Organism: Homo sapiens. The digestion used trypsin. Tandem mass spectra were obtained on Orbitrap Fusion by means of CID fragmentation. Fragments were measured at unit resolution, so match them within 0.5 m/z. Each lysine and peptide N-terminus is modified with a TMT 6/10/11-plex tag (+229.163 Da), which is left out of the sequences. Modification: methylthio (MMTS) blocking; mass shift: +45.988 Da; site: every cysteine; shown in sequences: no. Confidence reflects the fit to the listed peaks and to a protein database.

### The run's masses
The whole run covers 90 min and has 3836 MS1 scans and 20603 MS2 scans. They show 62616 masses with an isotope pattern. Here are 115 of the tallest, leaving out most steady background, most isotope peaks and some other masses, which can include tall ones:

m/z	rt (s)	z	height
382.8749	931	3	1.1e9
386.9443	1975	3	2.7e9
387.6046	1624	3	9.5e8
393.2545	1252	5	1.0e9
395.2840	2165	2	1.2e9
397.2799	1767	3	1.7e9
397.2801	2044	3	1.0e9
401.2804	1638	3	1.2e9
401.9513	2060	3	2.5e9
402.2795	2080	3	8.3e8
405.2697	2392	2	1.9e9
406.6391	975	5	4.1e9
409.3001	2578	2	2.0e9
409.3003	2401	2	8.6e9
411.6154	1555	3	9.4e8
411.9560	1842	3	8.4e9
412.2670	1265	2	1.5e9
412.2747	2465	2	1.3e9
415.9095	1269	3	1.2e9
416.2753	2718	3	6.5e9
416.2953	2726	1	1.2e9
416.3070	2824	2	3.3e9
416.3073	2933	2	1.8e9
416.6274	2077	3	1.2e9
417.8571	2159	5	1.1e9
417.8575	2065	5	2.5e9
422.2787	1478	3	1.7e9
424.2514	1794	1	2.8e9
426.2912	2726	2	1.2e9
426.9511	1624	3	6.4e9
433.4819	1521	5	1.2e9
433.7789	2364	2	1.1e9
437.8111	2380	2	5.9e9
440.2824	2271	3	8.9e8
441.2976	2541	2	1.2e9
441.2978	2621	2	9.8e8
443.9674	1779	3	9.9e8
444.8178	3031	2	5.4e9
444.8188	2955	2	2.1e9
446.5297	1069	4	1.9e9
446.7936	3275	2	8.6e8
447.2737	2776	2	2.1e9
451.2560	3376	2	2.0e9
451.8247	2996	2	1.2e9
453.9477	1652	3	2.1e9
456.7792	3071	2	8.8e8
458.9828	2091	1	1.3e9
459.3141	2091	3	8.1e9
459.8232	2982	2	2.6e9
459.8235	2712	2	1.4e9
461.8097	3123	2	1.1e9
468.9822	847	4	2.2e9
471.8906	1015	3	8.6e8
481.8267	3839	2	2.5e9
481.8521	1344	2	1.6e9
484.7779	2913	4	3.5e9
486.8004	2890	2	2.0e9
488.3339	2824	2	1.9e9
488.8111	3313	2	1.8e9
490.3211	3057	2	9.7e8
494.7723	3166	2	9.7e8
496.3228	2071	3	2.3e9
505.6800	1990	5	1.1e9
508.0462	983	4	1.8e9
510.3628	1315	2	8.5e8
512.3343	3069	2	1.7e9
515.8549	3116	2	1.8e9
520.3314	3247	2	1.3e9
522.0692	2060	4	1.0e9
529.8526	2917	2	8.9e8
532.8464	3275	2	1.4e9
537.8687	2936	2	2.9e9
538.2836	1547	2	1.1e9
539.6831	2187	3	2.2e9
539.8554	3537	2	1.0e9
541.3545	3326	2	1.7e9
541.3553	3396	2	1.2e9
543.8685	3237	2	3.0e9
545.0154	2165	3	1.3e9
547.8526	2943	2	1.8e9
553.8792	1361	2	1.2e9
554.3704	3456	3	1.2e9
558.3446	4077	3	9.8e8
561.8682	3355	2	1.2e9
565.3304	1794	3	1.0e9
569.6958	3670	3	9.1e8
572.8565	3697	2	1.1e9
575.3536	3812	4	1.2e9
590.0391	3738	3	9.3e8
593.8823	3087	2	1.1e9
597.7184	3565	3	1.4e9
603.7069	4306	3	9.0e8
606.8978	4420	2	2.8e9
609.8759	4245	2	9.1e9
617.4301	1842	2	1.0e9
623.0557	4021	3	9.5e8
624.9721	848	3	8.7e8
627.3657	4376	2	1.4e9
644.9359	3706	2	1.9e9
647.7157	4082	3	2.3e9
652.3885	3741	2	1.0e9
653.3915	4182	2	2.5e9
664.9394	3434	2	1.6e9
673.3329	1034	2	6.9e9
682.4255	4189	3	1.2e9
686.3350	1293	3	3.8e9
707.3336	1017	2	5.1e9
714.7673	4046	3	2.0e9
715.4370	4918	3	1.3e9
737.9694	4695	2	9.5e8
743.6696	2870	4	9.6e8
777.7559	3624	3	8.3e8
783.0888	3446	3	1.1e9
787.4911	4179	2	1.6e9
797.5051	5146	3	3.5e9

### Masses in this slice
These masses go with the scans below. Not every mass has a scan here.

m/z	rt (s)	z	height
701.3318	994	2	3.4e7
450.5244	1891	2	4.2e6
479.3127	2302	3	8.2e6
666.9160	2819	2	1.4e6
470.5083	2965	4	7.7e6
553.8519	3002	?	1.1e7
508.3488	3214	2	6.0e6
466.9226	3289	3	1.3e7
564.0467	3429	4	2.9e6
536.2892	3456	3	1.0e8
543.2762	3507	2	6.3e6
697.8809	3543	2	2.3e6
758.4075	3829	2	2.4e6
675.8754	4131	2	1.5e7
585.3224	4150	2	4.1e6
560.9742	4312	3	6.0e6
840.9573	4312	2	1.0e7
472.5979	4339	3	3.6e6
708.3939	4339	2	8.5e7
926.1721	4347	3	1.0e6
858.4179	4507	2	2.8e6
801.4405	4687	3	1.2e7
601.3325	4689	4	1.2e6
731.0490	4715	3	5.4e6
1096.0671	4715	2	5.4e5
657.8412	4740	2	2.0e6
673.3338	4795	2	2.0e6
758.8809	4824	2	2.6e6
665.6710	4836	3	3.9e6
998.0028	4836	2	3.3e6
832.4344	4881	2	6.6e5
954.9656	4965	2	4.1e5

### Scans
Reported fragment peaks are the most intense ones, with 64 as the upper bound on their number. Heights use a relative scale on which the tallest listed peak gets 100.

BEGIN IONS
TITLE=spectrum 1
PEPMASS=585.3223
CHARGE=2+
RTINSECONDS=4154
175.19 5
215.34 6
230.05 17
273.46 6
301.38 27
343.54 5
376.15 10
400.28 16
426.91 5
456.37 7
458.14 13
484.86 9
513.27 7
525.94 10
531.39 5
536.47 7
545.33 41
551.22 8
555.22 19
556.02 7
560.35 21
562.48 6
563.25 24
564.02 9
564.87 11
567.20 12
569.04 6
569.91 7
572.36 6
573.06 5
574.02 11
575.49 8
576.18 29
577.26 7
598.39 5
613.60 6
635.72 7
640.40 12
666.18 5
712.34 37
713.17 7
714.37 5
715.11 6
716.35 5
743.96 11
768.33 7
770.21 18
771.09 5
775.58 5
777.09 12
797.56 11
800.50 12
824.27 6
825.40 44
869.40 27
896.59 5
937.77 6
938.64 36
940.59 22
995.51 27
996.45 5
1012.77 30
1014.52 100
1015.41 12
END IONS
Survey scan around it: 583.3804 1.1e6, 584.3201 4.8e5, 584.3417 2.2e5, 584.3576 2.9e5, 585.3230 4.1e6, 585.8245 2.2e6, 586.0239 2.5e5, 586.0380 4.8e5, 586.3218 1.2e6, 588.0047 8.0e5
Ions assigned: 175.19 y(1), 770.21 y(6), 869.40 y(7), 400.28 b(2), 563.25 b(3), 712.34 b(4), 825.40 b(5), 938.64 b(6), 995.51 b(7), 545.33 b(3)-H2O, 576.18 precursor-H2O(2+), 713.17 b(4) M+1, 771.09 y(6) M+1, 996.45 b(7) M+1
Top hit: AVYCIIGR (99%)

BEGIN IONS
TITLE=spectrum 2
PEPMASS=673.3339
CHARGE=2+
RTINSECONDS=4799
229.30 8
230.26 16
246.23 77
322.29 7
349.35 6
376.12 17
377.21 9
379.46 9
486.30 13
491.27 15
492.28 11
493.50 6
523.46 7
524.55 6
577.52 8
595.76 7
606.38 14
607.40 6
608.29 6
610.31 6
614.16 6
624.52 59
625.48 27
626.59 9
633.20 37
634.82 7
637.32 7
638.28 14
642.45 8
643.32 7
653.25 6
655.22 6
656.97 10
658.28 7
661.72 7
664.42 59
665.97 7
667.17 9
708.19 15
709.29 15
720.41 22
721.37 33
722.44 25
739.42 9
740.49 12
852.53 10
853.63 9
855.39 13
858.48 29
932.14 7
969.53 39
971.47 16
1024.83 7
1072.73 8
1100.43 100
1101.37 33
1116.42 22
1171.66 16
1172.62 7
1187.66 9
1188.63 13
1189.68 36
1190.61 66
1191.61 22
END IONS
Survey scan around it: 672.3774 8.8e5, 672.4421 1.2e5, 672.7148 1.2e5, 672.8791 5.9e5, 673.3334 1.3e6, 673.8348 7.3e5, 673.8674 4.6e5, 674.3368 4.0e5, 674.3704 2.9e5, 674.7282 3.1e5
Ions assigned: 246.23 y(2), 637.32 y(5), 708.19 y(6), 855.39 y(7), 969.53 y(8), 491.27 b(2), 638.28 b(3), 709.29 b(4), 858.48 b(5), 971.47 b(6), 1100.43 b(7), 1171.66 b(8), 349.35 a(1), 610.31 a(3), 664.42 precursor-H2O(2+), 1101.37 b(7) M+1, 1172.62 b(8) M+1
Top hit: FNFACLEAR (99%)

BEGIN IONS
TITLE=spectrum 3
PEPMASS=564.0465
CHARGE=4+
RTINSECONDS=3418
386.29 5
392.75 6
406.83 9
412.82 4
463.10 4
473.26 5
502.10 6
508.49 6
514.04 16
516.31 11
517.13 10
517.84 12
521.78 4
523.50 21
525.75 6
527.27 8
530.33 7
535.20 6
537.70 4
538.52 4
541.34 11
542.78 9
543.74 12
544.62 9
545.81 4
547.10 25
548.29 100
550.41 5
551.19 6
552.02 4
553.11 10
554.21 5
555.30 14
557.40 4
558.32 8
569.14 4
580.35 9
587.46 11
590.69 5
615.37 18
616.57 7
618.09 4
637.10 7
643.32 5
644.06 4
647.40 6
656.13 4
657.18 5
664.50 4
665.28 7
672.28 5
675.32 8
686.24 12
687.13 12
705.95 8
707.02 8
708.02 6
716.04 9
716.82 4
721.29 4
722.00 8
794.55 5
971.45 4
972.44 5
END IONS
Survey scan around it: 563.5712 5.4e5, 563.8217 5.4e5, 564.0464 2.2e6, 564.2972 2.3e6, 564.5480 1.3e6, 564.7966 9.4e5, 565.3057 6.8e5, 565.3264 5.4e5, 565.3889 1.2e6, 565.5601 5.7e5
Ions assigned: 516.31 y(5), 615.37 y(6), 686.24 y(7), 527.27 y(15)(3+), 675.32 b(4), 406.83 b(5)(2+), 587.46 b(8)(2+), 716.04 b(11)(2+), 523.50 b(12)(3+), 547.10 b(13)(3+), 580.35 b(14)(3+), 707.02 b(11)-H2O(2+), 616.57 y(6) M+1
Top hit: INM(+15.99)AHLCVIGSHAVNGVAR (99%)

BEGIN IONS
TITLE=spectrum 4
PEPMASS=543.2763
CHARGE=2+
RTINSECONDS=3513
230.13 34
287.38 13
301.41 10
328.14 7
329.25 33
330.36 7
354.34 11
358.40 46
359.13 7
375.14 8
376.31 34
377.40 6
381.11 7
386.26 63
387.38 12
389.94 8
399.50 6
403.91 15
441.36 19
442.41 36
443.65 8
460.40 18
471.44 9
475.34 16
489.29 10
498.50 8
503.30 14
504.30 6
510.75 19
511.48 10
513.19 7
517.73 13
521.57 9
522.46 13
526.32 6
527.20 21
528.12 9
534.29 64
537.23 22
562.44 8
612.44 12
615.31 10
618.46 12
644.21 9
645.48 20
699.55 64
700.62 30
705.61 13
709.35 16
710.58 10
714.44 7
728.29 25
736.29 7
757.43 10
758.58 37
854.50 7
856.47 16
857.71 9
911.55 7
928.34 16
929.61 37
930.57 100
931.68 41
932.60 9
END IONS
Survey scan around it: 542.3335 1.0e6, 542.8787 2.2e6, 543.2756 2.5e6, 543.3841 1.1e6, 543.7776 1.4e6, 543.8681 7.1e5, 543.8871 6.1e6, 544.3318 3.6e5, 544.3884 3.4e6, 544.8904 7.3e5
Ions assigned: 381.11 y(3), 615.31 y(5), 728.29 y(6), 358.40 b(1), 471.44 b(2), 618.46 b(3), 705.61 b(4), 854.50 b(5), 911.55 b(6), 534.29 precursor-H2O(2+)
Top hit: QIFSCGR (90%)

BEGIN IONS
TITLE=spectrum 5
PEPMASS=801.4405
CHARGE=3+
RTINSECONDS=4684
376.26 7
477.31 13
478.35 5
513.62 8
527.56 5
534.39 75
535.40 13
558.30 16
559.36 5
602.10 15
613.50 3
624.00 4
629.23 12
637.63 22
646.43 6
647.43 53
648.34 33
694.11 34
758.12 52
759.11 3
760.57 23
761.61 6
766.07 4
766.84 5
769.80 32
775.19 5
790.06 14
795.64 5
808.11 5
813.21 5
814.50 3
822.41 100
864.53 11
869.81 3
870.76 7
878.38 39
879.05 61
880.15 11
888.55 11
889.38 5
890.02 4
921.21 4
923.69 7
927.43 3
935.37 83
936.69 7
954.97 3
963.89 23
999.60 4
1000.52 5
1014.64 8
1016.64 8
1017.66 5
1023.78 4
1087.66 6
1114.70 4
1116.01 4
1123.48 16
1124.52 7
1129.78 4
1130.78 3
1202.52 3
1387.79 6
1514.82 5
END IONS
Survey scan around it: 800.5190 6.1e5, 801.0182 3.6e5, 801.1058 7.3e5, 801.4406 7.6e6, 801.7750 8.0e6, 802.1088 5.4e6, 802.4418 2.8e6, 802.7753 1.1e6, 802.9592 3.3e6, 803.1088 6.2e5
Ions assigned: 376.26 y(1), 477.31 y(2), 534.39 y(3), 647.43 y(4), 760.57 y(5), 888.55 y(6), 1016.64 y(7), 1129.78 y(8), 558.30 b(3), 1202.52 b(9), 602.10 b(9)(2+), 637.63 b(10)(2+), 694.11 b(11)(2+), 1514.82 b(12), 758.12 b(12)(2+), 878.38 b(14)(2+), 935.37 b(15)(2+), 963.89 b(16)(2+), 999.60 y(7)-NH3, 478.35 y(2) M+1, 535.40 y(3) M+1, 559.36 b(3) M+1, 761.61 y(5) M+1, 889.38 y(6) M+1, 1017.66 y(7) M+1, 1130.78 y(8) M+1
Top hit: GRDQGPNVCALQQILGTK (99%)

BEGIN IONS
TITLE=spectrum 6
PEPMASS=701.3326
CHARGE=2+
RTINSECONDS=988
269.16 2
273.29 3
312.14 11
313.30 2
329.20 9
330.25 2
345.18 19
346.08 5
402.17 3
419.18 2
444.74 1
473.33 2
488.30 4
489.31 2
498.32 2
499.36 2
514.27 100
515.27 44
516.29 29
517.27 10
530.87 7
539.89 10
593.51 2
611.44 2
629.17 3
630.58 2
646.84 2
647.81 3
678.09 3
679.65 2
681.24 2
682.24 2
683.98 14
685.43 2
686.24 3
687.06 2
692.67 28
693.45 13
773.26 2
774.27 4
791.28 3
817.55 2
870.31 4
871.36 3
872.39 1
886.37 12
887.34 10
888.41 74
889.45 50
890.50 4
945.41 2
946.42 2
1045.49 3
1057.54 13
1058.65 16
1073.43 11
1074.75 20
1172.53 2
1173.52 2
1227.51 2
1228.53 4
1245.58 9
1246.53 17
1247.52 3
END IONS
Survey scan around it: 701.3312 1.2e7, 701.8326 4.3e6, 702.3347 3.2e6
Ions assigned: 629.17 y(5), 686.24 y(6), 773.26 b(5), 402.17 y(3)-NH3, 488.30 a(2), 516.29 y(4) or b(2), 886.37 y(8) or b(6), 692.67 precursor-H2O(2+)
Top hit: CHAEGIPM(+15.99)PR (90%)

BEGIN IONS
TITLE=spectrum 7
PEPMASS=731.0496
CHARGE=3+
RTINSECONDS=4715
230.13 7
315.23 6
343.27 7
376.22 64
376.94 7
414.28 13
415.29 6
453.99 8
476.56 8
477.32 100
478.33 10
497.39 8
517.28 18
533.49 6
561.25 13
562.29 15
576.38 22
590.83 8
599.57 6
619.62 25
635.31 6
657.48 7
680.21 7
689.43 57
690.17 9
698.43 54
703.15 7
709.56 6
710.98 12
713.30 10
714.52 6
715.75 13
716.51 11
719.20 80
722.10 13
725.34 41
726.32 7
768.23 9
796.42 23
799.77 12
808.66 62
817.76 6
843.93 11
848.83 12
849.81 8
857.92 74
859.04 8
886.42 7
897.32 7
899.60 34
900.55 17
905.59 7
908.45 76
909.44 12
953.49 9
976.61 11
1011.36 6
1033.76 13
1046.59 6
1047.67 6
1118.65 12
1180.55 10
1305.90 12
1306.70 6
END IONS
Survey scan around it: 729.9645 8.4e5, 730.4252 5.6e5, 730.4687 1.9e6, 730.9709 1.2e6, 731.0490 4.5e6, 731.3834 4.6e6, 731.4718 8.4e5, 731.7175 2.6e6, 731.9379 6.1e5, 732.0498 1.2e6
Ions assigned: 376.22 y(1), 477.32 y(2), 725.34 y(4), 796.42 y(5), 897.32 y(6), 1011.36 y(7), 689.43 b(5), 905.59 b(7), 976.61 b(8), 517.28 b(9)(2+), 1180.55 b(10), 590.83 b(10)(2+), 698.43 b(12)(2+), 857.92 b(15)(2+), 908.45 b(16)(2+), 848.83 b(15)-H2O(2+), 899.60 b(16)-H2O(2+), 576.38 y(3) or b(4), 808.66 y(13)(2+) or b(14)(2+), 478.33 y(2) M+1, 726.32 y(4) M+1
Top hit: AAFGLSEAGFNTACVTK (99%)

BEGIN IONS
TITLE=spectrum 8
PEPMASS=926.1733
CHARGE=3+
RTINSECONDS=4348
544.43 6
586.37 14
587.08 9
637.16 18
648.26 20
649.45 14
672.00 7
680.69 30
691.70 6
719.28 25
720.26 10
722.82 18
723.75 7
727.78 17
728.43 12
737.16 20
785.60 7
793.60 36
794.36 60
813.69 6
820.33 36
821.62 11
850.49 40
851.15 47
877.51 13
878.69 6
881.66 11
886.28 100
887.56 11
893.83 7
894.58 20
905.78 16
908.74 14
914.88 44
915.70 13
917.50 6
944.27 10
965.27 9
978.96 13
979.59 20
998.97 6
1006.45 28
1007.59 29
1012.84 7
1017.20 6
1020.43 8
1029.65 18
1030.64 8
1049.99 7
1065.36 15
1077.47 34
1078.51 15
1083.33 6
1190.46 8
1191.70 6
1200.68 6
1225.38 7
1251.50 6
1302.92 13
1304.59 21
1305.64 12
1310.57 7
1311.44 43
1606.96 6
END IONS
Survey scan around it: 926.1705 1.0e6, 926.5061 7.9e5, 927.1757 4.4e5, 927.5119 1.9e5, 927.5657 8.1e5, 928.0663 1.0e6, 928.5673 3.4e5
Ions assigned: 648.26 y(6), 719.28 y(7), 820.33 y(8), 1006.45 y(9), 1077.47 y(10), 1190.46 y(11), 1304.59 y(12), 586.37 b(6)(2+), 637.16 b(7)(2+), 680.69 b(8)(2+), 737.16 b(9)(2+), 850.49 b(11)(2+), 886.28 b(12)(2+), 978.96 b(13)(2+), 1029.65 b(14)(2+), 1065.36 b(15)(2+), 544.43 a(3), 794.36 b(10)(2+) or y(15)-H2O(2+), 877.51 b(12)-NH3(2+) or b(12)-H2O(2+), 720.26 y(7) M+1, 1078.51 y(10) M+1, 1305.64 y(12) M+1
Top hit: VNEKIETSINLAWTAGSNNTR (99%)

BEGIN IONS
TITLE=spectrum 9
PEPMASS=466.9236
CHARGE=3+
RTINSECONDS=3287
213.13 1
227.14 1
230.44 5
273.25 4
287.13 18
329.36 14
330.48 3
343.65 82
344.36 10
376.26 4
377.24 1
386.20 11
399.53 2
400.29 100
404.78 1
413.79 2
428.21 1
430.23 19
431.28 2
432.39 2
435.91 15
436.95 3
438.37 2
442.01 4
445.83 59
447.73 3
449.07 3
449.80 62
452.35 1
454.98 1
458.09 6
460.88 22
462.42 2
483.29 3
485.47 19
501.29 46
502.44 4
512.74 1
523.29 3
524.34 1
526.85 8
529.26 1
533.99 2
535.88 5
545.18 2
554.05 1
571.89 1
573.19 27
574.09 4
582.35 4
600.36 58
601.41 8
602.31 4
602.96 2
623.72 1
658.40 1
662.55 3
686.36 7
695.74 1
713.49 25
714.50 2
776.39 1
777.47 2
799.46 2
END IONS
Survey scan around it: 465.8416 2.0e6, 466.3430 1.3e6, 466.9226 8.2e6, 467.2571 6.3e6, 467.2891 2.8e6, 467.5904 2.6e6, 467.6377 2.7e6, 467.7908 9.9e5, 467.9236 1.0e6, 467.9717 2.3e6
Ions assigned: 329.36 y(3), 430.23 y(4), 501.29 y(5), 600.36 y(6), 713.49 y(7), 573.19 b(3), 686.36 b(4), 343.65 b(4)(2+), 400.29 b(5)(2+), 449.80 b(6)(2+), 485.47 b(7)(2+), 535.88 b(8)(2+), 526.85 b(8)-H2O(2+), 545.18 a(3), 287.13 b(1) or b(3)(2+), 460.88 precursor-H2O(3+), 431.28 y(4) M+1, 502.44 y(5) M+1, 574.09 b(3) M+1, 601.41 y(6) M+1, 714.50 y(7) M+1
Top hit: GCHLLVATPGR (99%)

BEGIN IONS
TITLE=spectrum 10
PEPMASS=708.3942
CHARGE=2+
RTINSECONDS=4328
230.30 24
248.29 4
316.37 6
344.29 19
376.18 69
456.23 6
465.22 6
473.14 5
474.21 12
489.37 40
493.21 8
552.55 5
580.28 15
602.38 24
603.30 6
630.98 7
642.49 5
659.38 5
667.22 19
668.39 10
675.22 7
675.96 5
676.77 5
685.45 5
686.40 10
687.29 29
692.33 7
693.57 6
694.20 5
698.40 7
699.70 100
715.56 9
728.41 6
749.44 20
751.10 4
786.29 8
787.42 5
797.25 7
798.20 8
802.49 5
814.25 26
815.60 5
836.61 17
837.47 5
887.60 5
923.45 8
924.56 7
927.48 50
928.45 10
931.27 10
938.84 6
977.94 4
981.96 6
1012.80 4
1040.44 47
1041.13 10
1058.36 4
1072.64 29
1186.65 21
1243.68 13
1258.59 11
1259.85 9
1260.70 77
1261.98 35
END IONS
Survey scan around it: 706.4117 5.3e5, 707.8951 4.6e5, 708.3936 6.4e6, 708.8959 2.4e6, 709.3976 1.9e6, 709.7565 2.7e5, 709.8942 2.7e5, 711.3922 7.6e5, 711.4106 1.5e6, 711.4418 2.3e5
Ions assigned: 376.18 y(1), 489.37 y(2), 602.38 y(3), 749.44 y(4), 836.61 y(5), 923.45 y(6), 1072.64 y(7), 344.29 b(1), 493.21 b(2), 580.28 b(3), 667.22 b(4), 814.25 b(5), 927.48 b(6), 1040.44 b(7), 797.25 b(5)-NH3, 316.37 a(1), 465.22 a(2), 786.29 a(5), 699.70 precursor-H2O(2+), 603.30 y(3) M+1, 668.39 b(4) M+1, 837.47 y(5) M+1, 928.45 b(6) M+1
Top hit: NCSSFLIK (99%)

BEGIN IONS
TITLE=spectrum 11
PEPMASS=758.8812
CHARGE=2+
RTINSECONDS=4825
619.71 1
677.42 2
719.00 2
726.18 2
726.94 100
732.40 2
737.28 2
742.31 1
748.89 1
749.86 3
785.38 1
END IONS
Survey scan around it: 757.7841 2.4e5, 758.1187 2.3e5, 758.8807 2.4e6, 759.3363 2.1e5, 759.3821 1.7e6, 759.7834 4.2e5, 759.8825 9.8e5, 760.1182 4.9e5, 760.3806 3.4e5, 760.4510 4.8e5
Ions assigned: 749.86 precursor-H2O(2+)
Top hit: M(+15.99)LLEVCQFSR (60%)

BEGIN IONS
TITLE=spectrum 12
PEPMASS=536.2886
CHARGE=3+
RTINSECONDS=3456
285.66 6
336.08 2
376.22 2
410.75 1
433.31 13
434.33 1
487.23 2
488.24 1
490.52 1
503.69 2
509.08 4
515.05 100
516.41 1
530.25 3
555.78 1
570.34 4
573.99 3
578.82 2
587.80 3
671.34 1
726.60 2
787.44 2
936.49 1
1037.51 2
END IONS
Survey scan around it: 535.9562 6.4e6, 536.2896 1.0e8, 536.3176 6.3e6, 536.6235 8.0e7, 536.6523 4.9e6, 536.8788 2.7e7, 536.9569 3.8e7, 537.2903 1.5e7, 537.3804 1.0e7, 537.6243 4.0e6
Ions assigned: 433.31 y(2), 570.34 y(3), 285.66 y(3)(2+), 787.44 b(5), 936.49 b(6), 1037.51 b(7), 587.80 b(8)(2+), 578.82 b(8)-H2O(2+), 530.25 precursor-H2O(3+), 434.33 y(2) M+1
Top hit: M(+15.99)IPSLCTHGK (99%)

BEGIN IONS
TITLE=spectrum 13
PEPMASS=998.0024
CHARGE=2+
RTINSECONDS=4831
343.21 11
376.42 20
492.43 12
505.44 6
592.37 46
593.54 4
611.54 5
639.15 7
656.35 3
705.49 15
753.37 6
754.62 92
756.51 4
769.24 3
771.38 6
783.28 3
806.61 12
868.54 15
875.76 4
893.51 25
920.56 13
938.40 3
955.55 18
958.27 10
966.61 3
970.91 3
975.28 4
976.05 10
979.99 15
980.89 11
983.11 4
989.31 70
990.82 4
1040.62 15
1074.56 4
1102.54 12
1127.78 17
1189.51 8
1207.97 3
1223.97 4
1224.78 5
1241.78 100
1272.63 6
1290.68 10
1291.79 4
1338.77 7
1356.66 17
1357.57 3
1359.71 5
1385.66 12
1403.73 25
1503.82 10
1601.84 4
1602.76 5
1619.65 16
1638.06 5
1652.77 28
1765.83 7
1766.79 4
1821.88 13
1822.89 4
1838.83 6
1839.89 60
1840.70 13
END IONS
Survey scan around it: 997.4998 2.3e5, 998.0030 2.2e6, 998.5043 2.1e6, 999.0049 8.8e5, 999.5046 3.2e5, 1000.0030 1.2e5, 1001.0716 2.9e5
Ions assigned: 376.42 y(1), 505.44 y(2), 592.37 y(3), 705.49 y(4), 806.61 y(5), 893.51 y(6), 1040.62 y(7), 1127.78 y(8), 1241.78 y(9), 1356.66 y(10), 1503.82 y(11), 1652.77 y(12), 343.21 b(1), 492.43 b(2), 754.62 b(4), 868.54 b(5), 955.55 b(6), 1102.54 b(7), 1189.51 b(8), 1290.68 b(9), 1403.73 b(10), 1619.65 b(12), 875.76 y(6)-H2O, 1224.78 y(9)-NH3, 1338.77 y(10)-H2O, 938.40 b(6)-NH3, 1272.63 b(9)-H2O, 1385.66 b(10)-H2O, 1601.84 b(12)-H2O, 1602.76 b(12)-NH3, 611.54 a(3), 1074.56 a(7), 989.31 precursor-H2O(2+), 593.54 y(3) M+1, 1291.79 b(9) M+1, 1357.57 y(10) M+1
Top hit: LCFDNSFSTISEK (99%)

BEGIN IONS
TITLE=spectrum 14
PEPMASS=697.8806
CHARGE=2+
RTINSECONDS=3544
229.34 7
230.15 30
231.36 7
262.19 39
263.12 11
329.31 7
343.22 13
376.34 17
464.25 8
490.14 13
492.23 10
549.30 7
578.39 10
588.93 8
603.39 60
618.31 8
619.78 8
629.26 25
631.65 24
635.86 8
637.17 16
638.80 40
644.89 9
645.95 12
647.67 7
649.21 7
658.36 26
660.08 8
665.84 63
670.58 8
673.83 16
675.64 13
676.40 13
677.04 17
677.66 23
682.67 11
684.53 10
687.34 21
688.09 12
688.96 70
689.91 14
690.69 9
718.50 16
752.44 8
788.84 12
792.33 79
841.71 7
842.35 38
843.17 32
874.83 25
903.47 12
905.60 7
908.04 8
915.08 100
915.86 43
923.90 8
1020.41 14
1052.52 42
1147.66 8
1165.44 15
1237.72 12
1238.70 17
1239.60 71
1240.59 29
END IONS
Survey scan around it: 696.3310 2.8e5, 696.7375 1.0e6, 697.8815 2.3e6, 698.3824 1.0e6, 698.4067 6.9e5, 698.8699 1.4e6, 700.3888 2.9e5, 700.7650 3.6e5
Ions assigned: 376.34 y(1), 603.39 y(3), 718.50 y(4), 903.47 y(6), 1052.52 y(7), 343.22 b(1), 492.23 b(2), 549.30 b(3), 792.33 b(5), 905.60 b(6), 464.25 a(2), 688.96 precursor-H2O(2+)
Top hit: LCGQDLNK (99%)

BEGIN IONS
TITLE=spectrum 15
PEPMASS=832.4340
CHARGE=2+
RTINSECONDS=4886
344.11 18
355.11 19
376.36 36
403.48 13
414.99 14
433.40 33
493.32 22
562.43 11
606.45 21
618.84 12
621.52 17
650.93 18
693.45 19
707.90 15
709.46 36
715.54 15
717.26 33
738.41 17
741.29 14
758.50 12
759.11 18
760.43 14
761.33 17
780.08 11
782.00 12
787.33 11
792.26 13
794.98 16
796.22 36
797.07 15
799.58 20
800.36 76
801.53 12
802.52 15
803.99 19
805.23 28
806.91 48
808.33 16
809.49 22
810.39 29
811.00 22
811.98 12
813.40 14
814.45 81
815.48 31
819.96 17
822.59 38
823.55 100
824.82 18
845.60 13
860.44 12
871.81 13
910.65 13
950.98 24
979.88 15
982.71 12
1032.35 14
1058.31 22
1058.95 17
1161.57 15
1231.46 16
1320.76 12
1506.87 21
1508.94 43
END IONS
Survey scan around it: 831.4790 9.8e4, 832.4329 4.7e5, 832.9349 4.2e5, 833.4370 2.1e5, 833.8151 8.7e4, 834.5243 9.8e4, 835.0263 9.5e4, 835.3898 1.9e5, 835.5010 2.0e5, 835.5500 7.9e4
Ions assigned: 376.36 y(1), 433.40 y(2), 562.43 y(3), 709.46 y(4), 1320.76 y(9), 493.32 b(2), 606.45 b(3), 693.45 b(4), 823.55 precursor-H2O(2+)
Top hit: NCISYVFEGK (99%)

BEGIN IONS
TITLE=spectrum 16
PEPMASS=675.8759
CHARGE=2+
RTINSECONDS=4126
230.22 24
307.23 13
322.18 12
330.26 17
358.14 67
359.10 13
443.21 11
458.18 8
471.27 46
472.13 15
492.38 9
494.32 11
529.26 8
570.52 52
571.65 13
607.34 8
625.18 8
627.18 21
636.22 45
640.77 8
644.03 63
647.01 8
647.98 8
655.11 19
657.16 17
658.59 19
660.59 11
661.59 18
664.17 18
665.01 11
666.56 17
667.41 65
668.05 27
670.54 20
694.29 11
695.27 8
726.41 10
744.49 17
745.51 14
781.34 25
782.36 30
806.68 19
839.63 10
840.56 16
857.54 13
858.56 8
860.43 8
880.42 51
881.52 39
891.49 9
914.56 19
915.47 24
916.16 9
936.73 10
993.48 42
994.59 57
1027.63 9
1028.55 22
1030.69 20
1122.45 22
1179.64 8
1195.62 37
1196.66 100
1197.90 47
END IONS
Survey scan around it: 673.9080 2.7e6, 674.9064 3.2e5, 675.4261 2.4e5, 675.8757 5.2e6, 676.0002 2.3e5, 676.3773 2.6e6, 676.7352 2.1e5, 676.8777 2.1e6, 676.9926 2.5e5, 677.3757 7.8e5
Ions assigned: 494.32 y(4), 607.34 y(5), 694.29 y(6), 781.34 y(7), 880.42 y(8), 993.48 y(9), 358.14 b(1), 471.27 b(2), 570.52 b(3), 744.49 b(5), 857.54 b(6), 914.56 b(7), 1027.63 b(8), 726.41 b(5)-H2O, 840.56 b(6)-NH3, 330.26 a(1), 443.21 a(2), 359.10 b(1) M+1, 472.13 b(2) M+1, 571.65 b(3) M+1, 858.56 b(6) M+1
Top hit: QIVSSIGLCR (99%)

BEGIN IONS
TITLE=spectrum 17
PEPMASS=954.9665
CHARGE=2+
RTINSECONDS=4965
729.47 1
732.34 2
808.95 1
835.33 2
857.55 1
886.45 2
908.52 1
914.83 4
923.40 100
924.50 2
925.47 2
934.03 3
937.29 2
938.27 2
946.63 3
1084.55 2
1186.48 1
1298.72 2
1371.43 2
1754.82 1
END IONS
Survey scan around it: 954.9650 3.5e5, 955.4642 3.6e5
Ions assigned: 1298.72 y(11)
Top hit: YM(+15.99)ALSLQSFCPTTR (60%)

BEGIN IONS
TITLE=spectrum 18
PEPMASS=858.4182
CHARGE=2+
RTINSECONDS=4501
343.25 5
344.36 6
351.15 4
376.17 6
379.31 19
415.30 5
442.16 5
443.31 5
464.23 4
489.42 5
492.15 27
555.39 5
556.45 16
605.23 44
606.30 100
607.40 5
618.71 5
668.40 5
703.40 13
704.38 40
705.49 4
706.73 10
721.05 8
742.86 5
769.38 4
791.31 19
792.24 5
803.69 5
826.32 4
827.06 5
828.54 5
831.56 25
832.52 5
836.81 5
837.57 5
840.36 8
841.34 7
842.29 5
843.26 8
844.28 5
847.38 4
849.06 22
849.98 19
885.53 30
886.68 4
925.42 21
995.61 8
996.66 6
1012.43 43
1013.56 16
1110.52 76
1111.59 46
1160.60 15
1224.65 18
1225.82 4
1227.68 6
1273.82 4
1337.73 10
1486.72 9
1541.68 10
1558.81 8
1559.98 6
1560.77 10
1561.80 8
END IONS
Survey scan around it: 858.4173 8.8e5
Ions assigned: 606.30 y(5), 721.05 y(6), 925.42 y(8), 1012.43 y(9), 556.45 y(10)(2+), 1224.65 y(11), 1337.73 y(12), 379.31 b(1), 492.15 b(2), 605.23 b(3), 704.38 b(4), 791.31 b(5), 995.61 b(7), 1110.52 b(8), 1541.68 b(12), 703.40 y(6)-H2O, 351.15 a(1), 464.23 a(2), 607.40 y(5) M+1, 705.49 b(4) M+1, 792.24 b(5) M+1, 996.66 b(7) M+1, 1013.56 y(9) M+1, 1225.82 y(11) M+1
Top hit: CLLVSGFDSQSER (99%)

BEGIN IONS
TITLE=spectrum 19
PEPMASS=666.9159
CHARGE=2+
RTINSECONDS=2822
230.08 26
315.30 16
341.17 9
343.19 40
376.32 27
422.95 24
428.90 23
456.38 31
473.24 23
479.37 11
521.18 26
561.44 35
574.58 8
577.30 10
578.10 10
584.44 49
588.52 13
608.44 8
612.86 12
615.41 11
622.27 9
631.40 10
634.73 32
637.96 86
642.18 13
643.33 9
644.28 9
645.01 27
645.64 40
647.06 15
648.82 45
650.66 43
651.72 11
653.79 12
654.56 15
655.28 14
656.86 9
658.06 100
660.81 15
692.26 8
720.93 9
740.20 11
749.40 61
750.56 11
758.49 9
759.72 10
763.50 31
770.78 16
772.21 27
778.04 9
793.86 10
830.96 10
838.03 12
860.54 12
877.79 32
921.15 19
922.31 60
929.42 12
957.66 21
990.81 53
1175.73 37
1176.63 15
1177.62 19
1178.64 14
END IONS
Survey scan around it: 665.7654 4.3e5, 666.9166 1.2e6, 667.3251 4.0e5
Ions assigned: 376.32 y(1), 561.44 y(3), 749.40 y(5), 877.79 y(6), 990.81 y(7), 343.19 b(1), 456.38 b(2), 584.44 b(3), 957.66 b(7), 860.54 y(6)-NH3, 315.30 a(1), 658.06 precursor-H2O(2+), 750.56 y(5) M+1
Top hit: LLQSTGQK (95%)

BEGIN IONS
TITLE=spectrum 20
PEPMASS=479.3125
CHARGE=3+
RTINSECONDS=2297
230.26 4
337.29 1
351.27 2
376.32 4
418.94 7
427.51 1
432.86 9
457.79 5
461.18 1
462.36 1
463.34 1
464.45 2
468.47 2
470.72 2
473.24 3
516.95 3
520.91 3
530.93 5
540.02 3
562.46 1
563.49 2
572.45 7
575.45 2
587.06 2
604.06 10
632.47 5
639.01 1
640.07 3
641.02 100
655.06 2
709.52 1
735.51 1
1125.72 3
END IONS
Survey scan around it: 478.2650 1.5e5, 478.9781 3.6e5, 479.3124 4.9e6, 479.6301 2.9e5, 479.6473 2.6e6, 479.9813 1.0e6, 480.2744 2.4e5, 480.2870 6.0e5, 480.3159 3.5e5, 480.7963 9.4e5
Ions assigned: 376.32 y(1), 572.45 y(3), 735.51 y(4), 432.86 b(4)(2+), 530.93 b(6)(2+)
Top hit: GGKYPVK (90%)

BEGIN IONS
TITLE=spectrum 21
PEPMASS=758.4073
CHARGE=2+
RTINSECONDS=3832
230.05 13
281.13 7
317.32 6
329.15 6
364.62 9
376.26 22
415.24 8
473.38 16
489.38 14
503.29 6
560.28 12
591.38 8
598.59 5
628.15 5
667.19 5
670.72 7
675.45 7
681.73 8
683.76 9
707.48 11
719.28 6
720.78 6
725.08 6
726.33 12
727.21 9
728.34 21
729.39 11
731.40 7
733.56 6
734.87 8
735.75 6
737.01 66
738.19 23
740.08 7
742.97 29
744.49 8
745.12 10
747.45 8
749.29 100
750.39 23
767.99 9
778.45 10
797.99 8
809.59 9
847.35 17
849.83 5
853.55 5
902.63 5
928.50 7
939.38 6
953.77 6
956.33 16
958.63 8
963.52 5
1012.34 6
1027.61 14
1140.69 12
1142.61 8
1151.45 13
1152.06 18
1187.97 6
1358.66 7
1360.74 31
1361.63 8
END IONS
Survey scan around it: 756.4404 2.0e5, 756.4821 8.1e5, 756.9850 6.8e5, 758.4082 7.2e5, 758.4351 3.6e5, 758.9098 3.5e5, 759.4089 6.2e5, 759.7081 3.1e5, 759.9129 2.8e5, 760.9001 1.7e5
Ions assigned: 376.26 y(1), 489.38 y(2), 560.28 y(3), 707.48 y(4), 778.45 y(5), 963.52 y(7), 317.32 b(1), 667.19 b(4), 956.33 b(7), 1027.61 b(8), 1140.69 b(9), 939.38 b(7)-NH3, 928.50 a(7), 749.29 precursor-H2O(2+)
Top hit: SCSNAAFALK (99%)

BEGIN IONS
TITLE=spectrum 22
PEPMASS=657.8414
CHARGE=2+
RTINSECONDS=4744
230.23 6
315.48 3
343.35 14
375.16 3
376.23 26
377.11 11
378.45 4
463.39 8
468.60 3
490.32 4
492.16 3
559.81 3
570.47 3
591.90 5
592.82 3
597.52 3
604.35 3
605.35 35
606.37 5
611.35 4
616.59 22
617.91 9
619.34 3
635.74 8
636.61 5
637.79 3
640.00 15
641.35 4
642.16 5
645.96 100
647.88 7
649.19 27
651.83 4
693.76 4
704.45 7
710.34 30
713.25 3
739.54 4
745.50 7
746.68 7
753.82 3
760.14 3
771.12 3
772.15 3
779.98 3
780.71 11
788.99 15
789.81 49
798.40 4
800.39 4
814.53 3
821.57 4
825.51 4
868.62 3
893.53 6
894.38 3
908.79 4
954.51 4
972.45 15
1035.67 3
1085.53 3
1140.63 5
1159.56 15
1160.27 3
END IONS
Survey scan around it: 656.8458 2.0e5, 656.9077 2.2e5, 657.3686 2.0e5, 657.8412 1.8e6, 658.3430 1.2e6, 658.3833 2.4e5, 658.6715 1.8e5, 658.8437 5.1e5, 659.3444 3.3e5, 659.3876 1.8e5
Ions assigned: 611.35 y(5), 710.34 y(6), 972.45 y(8), 343.35 b(1), 490.32 b(2), 605.35 b(3), 704.45 b(4), 1140.63 b(8), 649.19 precursor-H2O(2+), 606.37 b(3) M+1
Top hit: LFDVCTVSR (99%)

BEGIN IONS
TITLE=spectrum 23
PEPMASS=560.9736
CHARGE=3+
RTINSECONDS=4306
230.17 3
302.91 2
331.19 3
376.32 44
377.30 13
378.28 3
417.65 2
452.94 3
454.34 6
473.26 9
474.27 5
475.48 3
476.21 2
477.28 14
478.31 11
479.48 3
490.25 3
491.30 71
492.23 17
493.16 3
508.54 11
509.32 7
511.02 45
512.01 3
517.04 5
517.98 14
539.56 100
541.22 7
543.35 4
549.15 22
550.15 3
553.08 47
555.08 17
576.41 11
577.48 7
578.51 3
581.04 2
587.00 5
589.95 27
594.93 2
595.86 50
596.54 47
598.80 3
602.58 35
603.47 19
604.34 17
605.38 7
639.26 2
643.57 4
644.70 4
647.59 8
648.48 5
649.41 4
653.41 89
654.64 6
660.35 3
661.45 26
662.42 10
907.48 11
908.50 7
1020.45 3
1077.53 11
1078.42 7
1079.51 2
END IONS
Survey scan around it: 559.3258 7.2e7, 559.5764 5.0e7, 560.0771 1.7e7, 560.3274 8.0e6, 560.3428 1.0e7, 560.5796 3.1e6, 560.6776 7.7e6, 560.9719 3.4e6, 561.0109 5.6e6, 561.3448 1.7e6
Ions assigned: 376.32 y(1), 491.30 y(2), 661.45 y(4), 331.19 y(4)(2+), 907.48 b(6), 454.34 b(6)(2+), 1020.45 b(7), 511.02 b(7)(2+), 1077.53 b(8), 539.56 b(8)(2+), 595.86 b(9)(2+), 653.41 b(10)(2+), 473.26 y(2)-H2O, 377.30 y(1) M+1, 492.23 y(2) M+1, 662.42 y(4) M+1, 908.50 b(6) M+1, 1078.42 b(8) M+1
Top hit: VVQCSDLGLDK (99%)

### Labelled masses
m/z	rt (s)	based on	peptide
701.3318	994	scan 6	CHAEGIPM(+15.99)PR
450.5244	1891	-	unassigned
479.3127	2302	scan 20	GGKYPVK
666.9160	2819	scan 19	LLQSTGQK
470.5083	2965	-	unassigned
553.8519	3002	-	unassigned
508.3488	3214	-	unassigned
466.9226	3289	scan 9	GCHLLVATPGR
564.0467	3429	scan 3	INM(+15.99)AHLCVIGSHAVNGVAR
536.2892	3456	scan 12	M(+15.99)IPSLCTHGK
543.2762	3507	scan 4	QIFSCGR
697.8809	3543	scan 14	LCGQDLNK
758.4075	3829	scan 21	SCSNAAFALK
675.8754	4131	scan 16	QIVSSIGLCR
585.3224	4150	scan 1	AVYCIIGR
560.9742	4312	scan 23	VVQCSDLGLDK
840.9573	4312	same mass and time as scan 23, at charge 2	VVQCSDLGLDK
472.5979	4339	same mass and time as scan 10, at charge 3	NCSSFLIK
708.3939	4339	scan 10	NCSSFLIK
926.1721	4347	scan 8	VNEKIETSINLAWTAGSNNTR
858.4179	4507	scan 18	CLLVSGFDSQSER
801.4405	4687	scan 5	GRDQGPNVCALQQILGTK
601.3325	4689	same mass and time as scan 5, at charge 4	GRDQGPNVCALQQILGTK
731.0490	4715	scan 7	AAFGLSEAGFNTACVTK
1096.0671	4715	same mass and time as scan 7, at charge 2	AAFGLSEAGFNTACVTK
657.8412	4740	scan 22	LFDVCTVSR
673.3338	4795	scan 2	FNFACLEAR
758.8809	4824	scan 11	M(+15.99)LLEVCQFSR (uncertain)
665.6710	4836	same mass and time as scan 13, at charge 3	LCFDNSFSTISEK
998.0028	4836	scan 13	LCFDNSFSTISEK
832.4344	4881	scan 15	NCISYVFEGK
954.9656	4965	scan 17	YM(+15.99)ALSLQSFCPTTR (uncertain)